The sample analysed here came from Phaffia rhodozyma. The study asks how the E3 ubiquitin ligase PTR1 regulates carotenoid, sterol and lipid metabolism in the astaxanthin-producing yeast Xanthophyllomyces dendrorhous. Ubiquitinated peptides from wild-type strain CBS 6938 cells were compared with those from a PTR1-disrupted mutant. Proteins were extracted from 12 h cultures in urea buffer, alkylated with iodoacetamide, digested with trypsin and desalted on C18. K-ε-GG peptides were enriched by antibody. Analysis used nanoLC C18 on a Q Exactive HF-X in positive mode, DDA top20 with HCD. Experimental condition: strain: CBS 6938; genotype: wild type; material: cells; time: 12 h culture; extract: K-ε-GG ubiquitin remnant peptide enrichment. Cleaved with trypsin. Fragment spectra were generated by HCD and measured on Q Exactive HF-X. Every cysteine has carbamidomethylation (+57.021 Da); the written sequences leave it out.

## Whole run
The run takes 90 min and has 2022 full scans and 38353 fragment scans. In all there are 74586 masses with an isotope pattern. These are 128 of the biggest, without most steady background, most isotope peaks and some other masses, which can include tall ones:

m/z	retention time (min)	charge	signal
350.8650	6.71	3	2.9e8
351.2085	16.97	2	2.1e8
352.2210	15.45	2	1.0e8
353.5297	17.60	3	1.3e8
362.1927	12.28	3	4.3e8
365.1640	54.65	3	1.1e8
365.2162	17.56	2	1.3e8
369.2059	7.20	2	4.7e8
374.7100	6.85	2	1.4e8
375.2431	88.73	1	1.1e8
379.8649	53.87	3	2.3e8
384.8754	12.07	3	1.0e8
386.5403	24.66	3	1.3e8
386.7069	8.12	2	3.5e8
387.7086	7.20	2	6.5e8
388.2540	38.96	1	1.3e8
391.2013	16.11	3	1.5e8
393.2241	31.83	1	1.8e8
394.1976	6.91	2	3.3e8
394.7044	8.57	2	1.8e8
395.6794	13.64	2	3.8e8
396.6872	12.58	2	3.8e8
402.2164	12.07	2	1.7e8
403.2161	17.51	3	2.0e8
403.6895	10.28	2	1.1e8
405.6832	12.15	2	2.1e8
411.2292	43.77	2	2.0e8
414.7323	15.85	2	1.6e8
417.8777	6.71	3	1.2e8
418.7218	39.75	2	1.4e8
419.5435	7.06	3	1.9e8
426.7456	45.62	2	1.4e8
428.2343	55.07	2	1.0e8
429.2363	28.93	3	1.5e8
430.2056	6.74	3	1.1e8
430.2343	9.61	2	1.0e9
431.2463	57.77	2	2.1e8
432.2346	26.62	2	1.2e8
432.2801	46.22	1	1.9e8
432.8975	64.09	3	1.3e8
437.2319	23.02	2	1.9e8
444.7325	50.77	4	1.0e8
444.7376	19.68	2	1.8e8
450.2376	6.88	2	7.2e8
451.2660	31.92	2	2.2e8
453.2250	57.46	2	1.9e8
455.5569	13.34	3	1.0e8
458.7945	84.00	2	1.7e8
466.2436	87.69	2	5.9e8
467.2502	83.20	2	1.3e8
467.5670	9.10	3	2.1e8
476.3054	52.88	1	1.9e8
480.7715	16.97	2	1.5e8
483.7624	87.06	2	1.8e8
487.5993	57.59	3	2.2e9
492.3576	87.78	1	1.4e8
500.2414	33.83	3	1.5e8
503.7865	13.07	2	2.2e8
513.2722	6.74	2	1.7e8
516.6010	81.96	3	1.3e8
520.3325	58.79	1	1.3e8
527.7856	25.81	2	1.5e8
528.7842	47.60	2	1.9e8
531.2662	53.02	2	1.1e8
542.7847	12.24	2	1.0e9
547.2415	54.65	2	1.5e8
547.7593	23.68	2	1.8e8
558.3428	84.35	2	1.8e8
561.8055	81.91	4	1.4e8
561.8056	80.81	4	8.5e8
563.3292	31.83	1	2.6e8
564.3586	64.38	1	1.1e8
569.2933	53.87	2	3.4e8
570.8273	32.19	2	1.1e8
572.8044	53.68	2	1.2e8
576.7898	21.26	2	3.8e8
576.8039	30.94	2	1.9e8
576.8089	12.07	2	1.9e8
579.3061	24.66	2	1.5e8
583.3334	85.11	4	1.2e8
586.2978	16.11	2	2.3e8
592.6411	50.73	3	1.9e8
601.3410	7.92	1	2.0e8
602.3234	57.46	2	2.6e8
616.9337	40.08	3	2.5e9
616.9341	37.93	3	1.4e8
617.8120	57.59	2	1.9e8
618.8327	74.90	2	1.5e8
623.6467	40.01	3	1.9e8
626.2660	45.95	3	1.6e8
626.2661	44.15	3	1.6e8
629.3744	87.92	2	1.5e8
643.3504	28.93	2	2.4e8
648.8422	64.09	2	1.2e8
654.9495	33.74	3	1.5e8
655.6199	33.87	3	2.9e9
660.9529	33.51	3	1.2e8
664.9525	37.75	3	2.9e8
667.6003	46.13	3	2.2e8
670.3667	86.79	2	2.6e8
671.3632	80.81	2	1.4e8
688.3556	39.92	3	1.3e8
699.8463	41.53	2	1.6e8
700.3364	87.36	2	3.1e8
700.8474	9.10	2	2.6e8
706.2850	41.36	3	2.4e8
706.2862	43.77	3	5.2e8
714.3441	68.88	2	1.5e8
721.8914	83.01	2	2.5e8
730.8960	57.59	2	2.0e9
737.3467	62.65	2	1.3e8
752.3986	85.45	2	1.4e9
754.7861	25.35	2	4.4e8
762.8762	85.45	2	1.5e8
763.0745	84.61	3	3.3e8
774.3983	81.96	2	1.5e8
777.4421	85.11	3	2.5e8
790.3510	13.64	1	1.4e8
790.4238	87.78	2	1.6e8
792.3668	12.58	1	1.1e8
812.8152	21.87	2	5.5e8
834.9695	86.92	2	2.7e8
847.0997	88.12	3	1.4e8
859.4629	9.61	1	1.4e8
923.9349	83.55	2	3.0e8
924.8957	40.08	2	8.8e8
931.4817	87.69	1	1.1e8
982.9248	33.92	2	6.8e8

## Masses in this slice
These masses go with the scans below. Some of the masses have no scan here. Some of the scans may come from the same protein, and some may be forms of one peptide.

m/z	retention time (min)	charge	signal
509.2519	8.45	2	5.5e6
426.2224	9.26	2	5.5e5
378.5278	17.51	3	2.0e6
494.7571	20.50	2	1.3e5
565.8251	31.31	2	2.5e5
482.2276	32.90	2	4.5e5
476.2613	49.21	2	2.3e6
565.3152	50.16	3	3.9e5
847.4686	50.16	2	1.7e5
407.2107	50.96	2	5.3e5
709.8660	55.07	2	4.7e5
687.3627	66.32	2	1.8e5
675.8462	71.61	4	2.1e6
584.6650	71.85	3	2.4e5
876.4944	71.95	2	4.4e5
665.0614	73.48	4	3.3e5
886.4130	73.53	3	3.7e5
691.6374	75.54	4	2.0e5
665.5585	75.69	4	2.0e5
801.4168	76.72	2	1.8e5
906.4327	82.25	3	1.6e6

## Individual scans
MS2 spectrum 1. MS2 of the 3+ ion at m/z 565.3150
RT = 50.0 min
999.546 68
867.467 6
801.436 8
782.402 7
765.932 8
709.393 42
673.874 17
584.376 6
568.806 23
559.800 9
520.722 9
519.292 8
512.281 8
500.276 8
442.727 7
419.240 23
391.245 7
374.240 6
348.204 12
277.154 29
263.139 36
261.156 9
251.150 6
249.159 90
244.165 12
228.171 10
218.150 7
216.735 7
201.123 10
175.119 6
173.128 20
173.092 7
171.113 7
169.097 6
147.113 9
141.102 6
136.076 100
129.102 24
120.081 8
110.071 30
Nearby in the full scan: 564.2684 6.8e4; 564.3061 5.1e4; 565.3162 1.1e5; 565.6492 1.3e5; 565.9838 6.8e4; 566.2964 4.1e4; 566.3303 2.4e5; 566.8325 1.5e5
Matched peaks: y1 +K 147.113, y2 +A 218.150, y8 999.546, y8^2+ 500.276, y9^2+ +H 568.806, y11^2+ +PL 673.874, y12^2+ +A 709.393, y13^2+ +L 765.932, b2 +YL 277.154, y1-H2O 129.102, y2-NH3 201.123, y9-H2O^2+ 559.800, a2 249.159, int. AP-CO 141.102, int. AP 169.097, int. LH 251.150, int. PLH 348.204, int. APLH 419.240, int. PAEEK[GG]L 782.402, H immonium 110.071, Y immonium 136.076
Peptide matches: {"YLAPLHPAEEK[GG]LAK": "98%"}
Source protein: Lysophospholipase (A0A0F7SNJ5, Phaffia rhodozyma)

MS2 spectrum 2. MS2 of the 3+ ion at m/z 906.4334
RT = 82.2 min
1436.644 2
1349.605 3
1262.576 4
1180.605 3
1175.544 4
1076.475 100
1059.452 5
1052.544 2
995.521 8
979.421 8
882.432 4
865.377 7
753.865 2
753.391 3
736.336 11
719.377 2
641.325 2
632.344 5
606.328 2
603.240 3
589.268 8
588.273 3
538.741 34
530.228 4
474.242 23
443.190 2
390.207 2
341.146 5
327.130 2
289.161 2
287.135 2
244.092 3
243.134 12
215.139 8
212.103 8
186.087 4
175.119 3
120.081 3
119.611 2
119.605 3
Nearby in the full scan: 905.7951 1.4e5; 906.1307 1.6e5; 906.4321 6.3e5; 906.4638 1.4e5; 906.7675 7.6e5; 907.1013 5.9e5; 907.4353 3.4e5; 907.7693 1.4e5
Matched peaks: y1 +R 175.119, y2 +N 289.161, y4 +GQ 474.242, y5 +D 589.268, y6 +F 736.336, y7 +E 865.377, y8 +N 979.421, y9 +P 1076.475, y9^2+ 538.741, y10 +V 1175.544, y10^2+ 588.273, y11 +S 1262.576, y12 +S 1349.605, y13 +S 1436.644, b2 +LE 243.134, b3 +F 390.207, b4 +K[GG] 632.344, b5 +S 719.377, b6 +Y 882.432, b7 +I 995.521, b8 +G 1052.544, b9 +Q 1180.605, b10^2+ +T 641.325, y9-NH3 1059.452, y9-NH3^2+ 530.228, a2 215.139, int. GQ 186.087, int. PN 212.103, int. NE 244.092, int. GQT 287.135, int. PNE 341.146, int. PNEFD 603.240, int. K[GG]SYI 606.328, F immonium 120.081
Peptide matches: {"LEFK[GG]SYIGQTSSSVPNEFDGQNR": "99%"}
Source protein: Protein YIP (A0A0F7SNC9, Phaffia rhodozyma)

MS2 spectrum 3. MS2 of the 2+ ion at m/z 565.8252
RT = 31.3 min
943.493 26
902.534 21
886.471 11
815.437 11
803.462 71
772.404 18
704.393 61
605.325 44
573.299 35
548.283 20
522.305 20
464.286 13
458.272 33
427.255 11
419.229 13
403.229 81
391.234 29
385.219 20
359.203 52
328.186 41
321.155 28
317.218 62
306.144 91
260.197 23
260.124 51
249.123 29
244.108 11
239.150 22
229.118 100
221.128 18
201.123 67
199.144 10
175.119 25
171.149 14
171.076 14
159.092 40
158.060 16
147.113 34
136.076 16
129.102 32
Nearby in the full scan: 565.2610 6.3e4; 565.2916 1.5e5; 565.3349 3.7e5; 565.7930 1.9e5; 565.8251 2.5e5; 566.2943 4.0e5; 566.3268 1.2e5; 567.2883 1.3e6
Matched peaks: y1 +K 147.113, y4 +SK[GG]E 605.325, y5 +V 704.393, y6 +V 803.462, y7 +V 902.534, b2 +DL 229.118, b3 +V 328.186, b4 +V 427.255, y1-H2O 129.102, a2 201.123
Peptide matches: {"DLVVVSK[GG]EK": "99%"}
Source protein: Lysophospholipase (A0A0F7SNJ5, Phaffia rhodozyma)

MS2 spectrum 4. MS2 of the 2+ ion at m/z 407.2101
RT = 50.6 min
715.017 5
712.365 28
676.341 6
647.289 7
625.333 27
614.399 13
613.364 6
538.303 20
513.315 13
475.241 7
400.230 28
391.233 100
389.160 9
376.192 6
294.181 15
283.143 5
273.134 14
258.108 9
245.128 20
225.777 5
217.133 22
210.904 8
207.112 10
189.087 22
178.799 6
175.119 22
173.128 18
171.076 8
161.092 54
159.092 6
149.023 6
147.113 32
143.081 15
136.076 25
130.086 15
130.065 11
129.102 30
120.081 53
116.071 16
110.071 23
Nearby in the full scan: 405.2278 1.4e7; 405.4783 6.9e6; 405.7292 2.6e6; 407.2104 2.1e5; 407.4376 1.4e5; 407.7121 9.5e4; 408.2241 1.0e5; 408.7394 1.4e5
Matched peaks: y1 +K 147.113, y2 +F 294.181, y3 +P 391.233, y4 +F 538.303, y5 +S 625.333, y6 +S 712.365, b2 +TS 189.087, y1-H2O 129.102, y1-NH3 130.086, b2-H2O 171.076, b3-H2O 258.108, a2 161.092, int. FP-CO 217.133, int. FP 245.128, F immonium 120.081
Peptide matches: {"TSSFPFK": "99%"}
Source protein: Uncharacterized protein (A0A0F7SVV4, Phaffia rhodozyma)

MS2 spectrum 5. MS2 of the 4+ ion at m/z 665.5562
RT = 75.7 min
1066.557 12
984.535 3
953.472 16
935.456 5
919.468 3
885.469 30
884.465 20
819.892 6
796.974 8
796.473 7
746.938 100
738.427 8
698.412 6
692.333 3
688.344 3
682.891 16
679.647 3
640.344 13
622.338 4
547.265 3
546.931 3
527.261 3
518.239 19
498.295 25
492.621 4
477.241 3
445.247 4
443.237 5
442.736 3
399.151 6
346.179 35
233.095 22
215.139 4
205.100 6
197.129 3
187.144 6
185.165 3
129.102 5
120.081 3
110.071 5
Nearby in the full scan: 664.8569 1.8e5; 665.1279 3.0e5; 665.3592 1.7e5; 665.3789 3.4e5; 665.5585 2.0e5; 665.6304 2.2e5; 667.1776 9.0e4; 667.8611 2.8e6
Matched peaks: y7 738.427, y13^2+ 692.333, y16^2+ +PGT 819.892, y16^3+ 546.931, y20^3+ 679.647, b2 +TL 215.139, y1-H2O 129.102, b2-H2O 197.129, a2 187.144, H immonium 110.071, F immonium 120.081, y16^3+ isotope 547.265
Peptide matches: {"TLEFMPN[Deamidated]GEPGTGYGACHNVLAGHK at M+1": "60%"}
Source protein: Tup1p (TUP1, A0A1I9Q751, Phaffia rhodozyma), if the peptide is right

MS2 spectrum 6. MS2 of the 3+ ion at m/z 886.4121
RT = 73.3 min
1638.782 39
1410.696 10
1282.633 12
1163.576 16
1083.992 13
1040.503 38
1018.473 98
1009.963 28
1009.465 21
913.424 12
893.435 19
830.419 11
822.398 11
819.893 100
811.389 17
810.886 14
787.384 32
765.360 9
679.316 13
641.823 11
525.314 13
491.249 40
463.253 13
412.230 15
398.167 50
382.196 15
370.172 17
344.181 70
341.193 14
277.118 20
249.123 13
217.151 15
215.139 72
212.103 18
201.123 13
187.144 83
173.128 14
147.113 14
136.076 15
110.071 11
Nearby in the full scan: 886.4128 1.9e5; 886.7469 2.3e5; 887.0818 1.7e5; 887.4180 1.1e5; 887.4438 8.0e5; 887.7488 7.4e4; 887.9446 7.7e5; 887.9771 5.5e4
Matched peaks: y1 +K 147.113, y3 +GH 341.193, y4 +A 412.230, y5 +L 525.314, y11 1163.576, y16 1638.782, y16^2+ 819.893, y20^2+ 1018.473, y21^2+ +M 1083.992, b2 +TL 215.139, b3 +E 344.181, b4 +F 491.249, y16-H2O^2+ 810.886, y20-H2O^2+ 1009.465, y20-NH3^2+ 1009.963, a2 187.144, a4 463.253, int. PN 212.103, int. EF-CO 249.123, int. EF 277.118, int. PNGE 398.167, H immonium 110.071, Y immonium 136.076, y16-H2O^2+ isotope 811.389
Peptide matches: {"TLEFMPNGEPGTGYGACHNVLAGHK": "90%"}
Source protein: Tup1p (TUP1, A0A1I9Q751, Phaffia rhodozyma)

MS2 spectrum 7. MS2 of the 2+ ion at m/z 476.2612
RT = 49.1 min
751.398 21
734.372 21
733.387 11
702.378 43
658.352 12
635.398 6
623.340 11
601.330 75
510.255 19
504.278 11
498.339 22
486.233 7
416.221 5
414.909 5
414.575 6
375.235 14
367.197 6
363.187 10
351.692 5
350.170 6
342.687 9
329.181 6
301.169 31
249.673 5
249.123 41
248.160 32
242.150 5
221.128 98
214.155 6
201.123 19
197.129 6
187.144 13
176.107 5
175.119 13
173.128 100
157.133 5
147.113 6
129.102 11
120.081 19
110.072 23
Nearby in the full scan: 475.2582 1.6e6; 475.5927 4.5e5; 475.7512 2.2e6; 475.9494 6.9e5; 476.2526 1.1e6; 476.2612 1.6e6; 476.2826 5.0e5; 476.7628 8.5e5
Matched peaks: y1 +K 147.113, y2 +T 248.160, y3 +D 363.187, y4 +F 510.255, y5 +I 623.340, y6 +Q 751.398, b2 +TV 201.123, b3 +Q 329.181, y1-H2O 129.102, y6-H2O 733.387, y6-NH3 734.372, y6-H2O^2+ 367.197, a2 173.128, F immonium 120.081
Peptide matches: {"TVQIFDTK": "99%"}
Source protein: Tup1p (TUP1, A0A1I9Q751, Phaffia rhodozyma)

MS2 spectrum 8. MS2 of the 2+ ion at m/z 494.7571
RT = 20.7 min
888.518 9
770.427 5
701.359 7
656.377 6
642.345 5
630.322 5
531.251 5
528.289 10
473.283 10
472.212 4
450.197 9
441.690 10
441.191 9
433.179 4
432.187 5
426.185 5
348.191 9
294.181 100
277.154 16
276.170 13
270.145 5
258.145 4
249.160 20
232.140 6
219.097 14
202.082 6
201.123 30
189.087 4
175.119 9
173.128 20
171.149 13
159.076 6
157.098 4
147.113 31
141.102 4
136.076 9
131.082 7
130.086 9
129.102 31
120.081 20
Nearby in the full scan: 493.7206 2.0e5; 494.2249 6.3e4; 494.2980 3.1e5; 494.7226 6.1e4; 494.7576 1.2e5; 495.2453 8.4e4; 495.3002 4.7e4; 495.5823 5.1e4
Matched peaks: y1 +R 175.119, y2 +G 232.140, y5 +SPD 531.251, y6 +V 630.322, y7 +A 701.359, b2 +TS 189.087, b7 642.345, b3-H2O 270.145
Peptide matches: {"TSVAVSPDGR": "90%"}
Source protein: Tup1p (TUP1, A0A1I9Q751, Phaffia rhodozyma)

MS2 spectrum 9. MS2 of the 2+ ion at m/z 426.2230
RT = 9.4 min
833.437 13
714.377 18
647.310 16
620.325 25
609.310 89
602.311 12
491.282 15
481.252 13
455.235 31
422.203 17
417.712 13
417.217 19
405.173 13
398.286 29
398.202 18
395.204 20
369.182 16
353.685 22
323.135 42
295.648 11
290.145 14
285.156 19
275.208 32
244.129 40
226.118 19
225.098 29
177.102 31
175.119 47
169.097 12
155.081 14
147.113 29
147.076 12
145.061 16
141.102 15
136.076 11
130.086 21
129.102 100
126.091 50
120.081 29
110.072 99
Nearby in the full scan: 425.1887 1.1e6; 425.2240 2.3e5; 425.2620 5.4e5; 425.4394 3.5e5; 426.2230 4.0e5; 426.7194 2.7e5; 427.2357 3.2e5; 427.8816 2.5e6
Matched peaks: none
Peptide matches: unknown

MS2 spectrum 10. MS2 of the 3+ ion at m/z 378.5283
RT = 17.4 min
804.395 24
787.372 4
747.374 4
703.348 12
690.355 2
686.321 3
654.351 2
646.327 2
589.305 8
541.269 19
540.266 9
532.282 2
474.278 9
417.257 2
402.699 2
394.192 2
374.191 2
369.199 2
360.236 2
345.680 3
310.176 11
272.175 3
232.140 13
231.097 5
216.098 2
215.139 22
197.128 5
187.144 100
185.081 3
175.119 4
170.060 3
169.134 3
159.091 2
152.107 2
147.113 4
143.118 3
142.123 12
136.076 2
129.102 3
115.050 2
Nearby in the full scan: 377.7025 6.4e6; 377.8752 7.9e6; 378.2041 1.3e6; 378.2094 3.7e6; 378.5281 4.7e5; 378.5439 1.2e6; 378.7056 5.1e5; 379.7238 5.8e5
Matched peaks: y1 +R 175.119, y3 +K[GG]D 532.282, a2 272.175, W immonium 159.091
Peptide matches: {"WIASGSK[GG]DR": "80%", "WISAGSK[GG]DR": "10%"}
Two adjacent residues could be the other way round.
Source protein: Tup1p (TUP1, A0A1I9Q751, Phaffia rhodozyma), if the peptide is right

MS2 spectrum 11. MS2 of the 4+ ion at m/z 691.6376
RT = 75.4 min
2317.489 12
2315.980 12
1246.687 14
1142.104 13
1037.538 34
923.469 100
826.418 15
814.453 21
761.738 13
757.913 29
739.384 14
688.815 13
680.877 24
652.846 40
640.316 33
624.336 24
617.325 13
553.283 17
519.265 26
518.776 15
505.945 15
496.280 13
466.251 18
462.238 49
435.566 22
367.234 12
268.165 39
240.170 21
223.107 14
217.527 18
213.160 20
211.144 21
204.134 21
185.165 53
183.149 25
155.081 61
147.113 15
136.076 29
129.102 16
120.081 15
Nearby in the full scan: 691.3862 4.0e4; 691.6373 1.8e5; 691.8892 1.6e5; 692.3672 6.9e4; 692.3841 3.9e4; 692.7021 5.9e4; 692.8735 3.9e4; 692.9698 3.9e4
Matched peaks: y4 466.251, y5 +S 553.283, y6 +S 640.316, y7 +V 739.384, y8 +S 826.418, y9 +P 923.469, y9^2+ 462.238, y10^2+ +L 518.776, y12 +PI 1246.687, y21^2+ 1142.104, y21^3+ 761.738, b2 +VL 213.160, b4 +PG 367.234, a2 185.165, int. LPG 268.165
Peptide matches: {"VLPGIPLPHQQHQAPILPSVSSPHGR at M+1": "90%"}
Source protein: Tup1p (TUP1, A0A1I9Q751, Phaffia rhodozyma)

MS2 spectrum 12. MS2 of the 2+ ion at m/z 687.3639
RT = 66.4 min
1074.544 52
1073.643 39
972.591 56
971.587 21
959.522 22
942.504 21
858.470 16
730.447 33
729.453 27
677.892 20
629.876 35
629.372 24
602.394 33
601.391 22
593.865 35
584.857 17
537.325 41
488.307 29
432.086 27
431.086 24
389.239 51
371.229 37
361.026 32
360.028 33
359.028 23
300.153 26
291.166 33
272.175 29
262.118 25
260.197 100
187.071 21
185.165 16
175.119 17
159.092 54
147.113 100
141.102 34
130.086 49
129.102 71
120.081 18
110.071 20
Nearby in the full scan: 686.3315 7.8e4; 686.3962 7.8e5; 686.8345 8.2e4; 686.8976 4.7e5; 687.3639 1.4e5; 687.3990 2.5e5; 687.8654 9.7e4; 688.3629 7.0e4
Matched peaks: y1 +R 175.119, y6 629.372, y8 +QT 858.470, y9 +T 959.522, y10 +D 1074.544, y9-NH3 942.504, a2 272.175, W immonium 159.092
Peptide matches: {"IWDTQTGVQLGR": "85%"}
Source protein: Tup1p (TUP1, A0A1I9Q751, Phaffia rhodozyma)

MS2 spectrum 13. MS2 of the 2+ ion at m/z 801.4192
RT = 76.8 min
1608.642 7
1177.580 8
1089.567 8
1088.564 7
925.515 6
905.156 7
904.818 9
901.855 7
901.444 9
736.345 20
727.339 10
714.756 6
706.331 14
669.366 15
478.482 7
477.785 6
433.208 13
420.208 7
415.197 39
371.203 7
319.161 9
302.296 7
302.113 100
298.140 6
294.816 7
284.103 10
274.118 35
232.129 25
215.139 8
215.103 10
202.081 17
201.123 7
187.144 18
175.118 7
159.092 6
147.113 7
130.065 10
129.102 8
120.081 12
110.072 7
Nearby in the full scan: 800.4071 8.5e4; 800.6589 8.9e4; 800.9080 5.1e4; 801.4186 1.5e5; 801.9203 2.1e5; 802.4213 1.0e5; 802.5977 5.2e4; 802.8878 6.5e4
Matched peaks: y2 +NV 232.129, y3 +S 319.161, y4 +T 420.208, y9 1088.564, b2 +DW 302.113, b3 +I 415.197, y2-NH3 215.103, b2-H2O 284.103, a2 274.118, int. VT 201.123, int. SN 202.081, int. K[GG]Q 371.203, W immonium 159.092, y9 isotope 1089.567
Peptide matches: {"DWIVK[GG]QAQVTSNV": "85%"}
Source protein: Lysophospholipase (A0A0F7SNJ5, Phaffia rhodozyma)

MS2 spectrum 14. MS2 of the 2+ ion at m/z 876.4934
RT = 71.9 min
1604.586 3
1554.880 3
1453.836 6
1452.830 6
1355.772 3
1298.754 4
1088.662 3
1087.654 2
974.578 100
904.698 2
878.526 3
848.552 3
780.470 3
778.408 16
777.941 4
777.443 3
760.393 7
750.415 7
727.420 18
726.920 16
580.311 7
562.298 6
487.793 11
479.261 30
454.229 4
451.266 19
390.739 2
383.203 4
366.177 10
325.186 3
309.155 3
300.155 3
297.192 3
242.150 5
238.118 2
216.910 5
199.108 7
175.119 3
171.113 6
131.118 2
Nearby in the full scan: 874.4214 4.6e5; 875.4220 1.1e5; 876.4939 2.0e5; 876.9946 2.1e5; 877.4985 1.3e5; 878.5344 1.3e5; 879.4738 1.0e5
Matched peaks: y1 +R 175.119, y8 780.470, y10 +PP 974.578, y10^2+ 487.793, y11 +I 1087.654, y14 +PGG 1298.754, y15 +G 1355.772, y16 +P 1452.830, y16^2+ 726.920, y17^2+ +T 777.443, b2 +TP 199.108, b3 +T 300.155, b5 +PG 454.229, b9 778.408, b9-H2O 760.393, a2 171.113, a9 750.415, int. PGPG 309.155, int. PGGI 325.186, int. PGPGG 366.177, int. PGPGGI 479.261, y16^2+ isotope 727.420, y17^2+ isotope 777.941, y11 isotope 1088.662, y16 isotope 1453.836
Peptide matches: {"TPTPGPGGIPPPPVGGVVR": "90%"}
Source protein: Tup1p (TUP1, A0A1I9Q751, Phaffia rhodozyma)

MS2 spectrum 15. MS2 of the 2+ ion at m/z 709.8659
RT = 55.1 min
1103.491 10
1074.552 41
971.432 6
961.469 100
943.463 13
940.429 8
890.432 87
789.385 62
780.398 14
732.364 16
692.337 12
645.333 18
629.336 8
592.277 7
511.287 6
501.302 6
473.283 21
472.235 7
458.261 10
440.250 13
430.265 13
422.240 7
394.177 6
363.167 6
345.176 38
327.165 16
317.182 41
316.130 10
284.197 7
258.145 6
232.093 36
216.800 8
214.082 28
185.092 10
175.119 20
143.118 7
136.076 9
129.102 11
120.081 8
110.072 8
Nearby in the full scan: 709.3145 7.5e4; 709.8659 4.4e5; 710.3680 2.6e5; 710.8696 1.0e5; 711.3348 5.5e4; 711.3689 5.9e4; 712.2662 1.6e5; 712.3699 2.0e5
Matched peaks: y1 +R 175.119, y4 +LNA 473.283, y6 +GD 645.333, y7 +S 732.364, y8 +G 789.385, y9 +T 890.432, y10 +A 961.469, y11 +L 1074.552, b3 +SSG 232.093, b4 +L 345.176, b5 +L 458.261, y10-H2O 943.463, y10-H2O^2+ 472.235, b3-H2O 214.082, b4-H2O 327.165, b5-H2O 440.250, b6-H2O 511.287, a4 317.182, a5 430.265, int. SGL 258.145, int. GLL 284.197
Peptide matches: {"SSGLLATGSGDLNAR": "99%"}
Source protein: Tup1p (TUP1, A0A1I9Q751, Phaffia rhodozyma)

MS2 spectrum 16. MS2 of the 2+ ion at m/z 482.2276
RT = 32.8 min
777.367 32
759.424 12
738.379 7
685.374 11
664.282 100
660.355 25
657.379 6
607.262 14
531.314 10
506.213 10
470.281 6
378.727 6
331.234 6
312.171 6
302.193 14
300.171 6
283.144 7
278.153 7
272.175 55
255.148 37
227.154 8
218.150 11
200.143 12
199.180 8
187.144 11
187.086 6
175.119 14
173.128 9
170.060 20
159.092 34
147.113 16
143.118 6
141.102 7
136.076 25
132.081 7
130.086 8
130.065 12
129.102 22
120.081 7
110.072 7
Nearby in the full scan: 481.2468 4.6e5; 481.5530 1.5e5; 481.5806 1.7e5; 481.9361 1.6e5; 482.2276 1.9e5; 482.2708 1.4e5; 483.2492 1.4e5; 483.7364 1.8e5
Matched peaks: y1 +R 175.119, y4 +GCN 506.213, y5 +T 607.262, y6 +G 664.282, y7 +L 777.367, b2 +WL 300.171, a2 272.175, W immonium 159.092
Peptide matches: {"WLGTGCNR": "99%"}
Source protein: Tup1p (TUP1, A0A1I9Q751, Phaffia rhodozyma)

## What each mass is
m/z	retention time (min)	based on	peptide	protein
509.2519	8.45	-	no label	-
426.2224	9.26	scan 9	no label	-
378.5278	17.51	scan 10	WIASGSK[GG]DR (uncertain)	TUP1, if the peptide is right
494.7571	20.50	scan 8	TSVAVSPDGR	TUP1
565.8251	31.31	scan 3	DLVVVSK[GG]EK	Lysophospholipase (A0A0F7SNJ5)
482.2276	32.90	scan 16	WLGTGCNR	TUP1
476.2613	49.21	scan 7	TVQIFDTK	TUP1
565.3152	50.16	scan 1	YLAPLHPAEEK[GG]LAK	Lysophospholipase (A0A0F7SNJ5)
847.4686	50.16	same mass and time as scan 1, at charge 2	YLAPLHPAEEK[GG]LAK	Lysophospholipase (A0A0F7SNJ5)
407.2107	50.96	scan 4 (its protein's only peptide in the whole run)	TSSFPFK	Uncharacterized protein (A0A0F7SVV4) (rests on one peptide)
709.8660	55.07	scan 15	SSGLLATGSGDLNAR	TUP1
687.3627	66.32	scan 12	IWDTQTGVQLGR	TUP1
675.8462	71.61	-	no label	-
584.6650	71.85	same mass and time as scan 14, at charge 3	TPTPGPGGIPPPPVGGVVR	TUP1
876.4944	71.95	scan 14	TPTPGPGGIPPPPVGGVVR	TUP1
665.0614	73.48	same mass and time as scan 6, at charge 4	TLEFMPNGEPGTGYGACHNVLAGHK	TUP1
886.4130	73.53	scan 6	TLEFMPNGEPGTGYGACHNVLAGHK	TUP1
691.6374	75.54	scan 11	VLPGIPLPHQQHQAPILPSVSSPHGR at M+1	TUP1
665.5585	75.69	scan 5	TLEFMPN[Deamidated]GEPGTGYGACHNVLAGHK at M+1 (uncertain)	TUP1, if the peptide is right
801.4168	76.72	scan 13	DWIVK[GG]QAQVTSNV	Lysophospholipase (A0A0F7SNJ5)
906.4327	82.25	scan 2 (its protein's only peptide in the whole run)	LEFK[GG]SYIGQTSSSVPNEFDGQNR	Protein YIP (A0A0F7SNC9) (rests on one peptide)

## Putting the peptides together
- Scans 1, 3 and 13: 3 peptides of Lysophospholipase (A0A0F7SNJ5, Phaffia rhodozyma). These scans cover residues 18-31, 158-166 and 378-390 of its 390 residues.
- Scans 6, 7, 8, 11, 12, 14, 15 and 16: 8 peptides of Tup1p (TUP1, A0A1I9Q751, Phaffia rhodozyma). These scans cover residues 76-101, 287-305, 367-382, 498-507, 520-531, 578-602 and 655-669 of its 678 residues. Scans 5 and 10 may belong here too.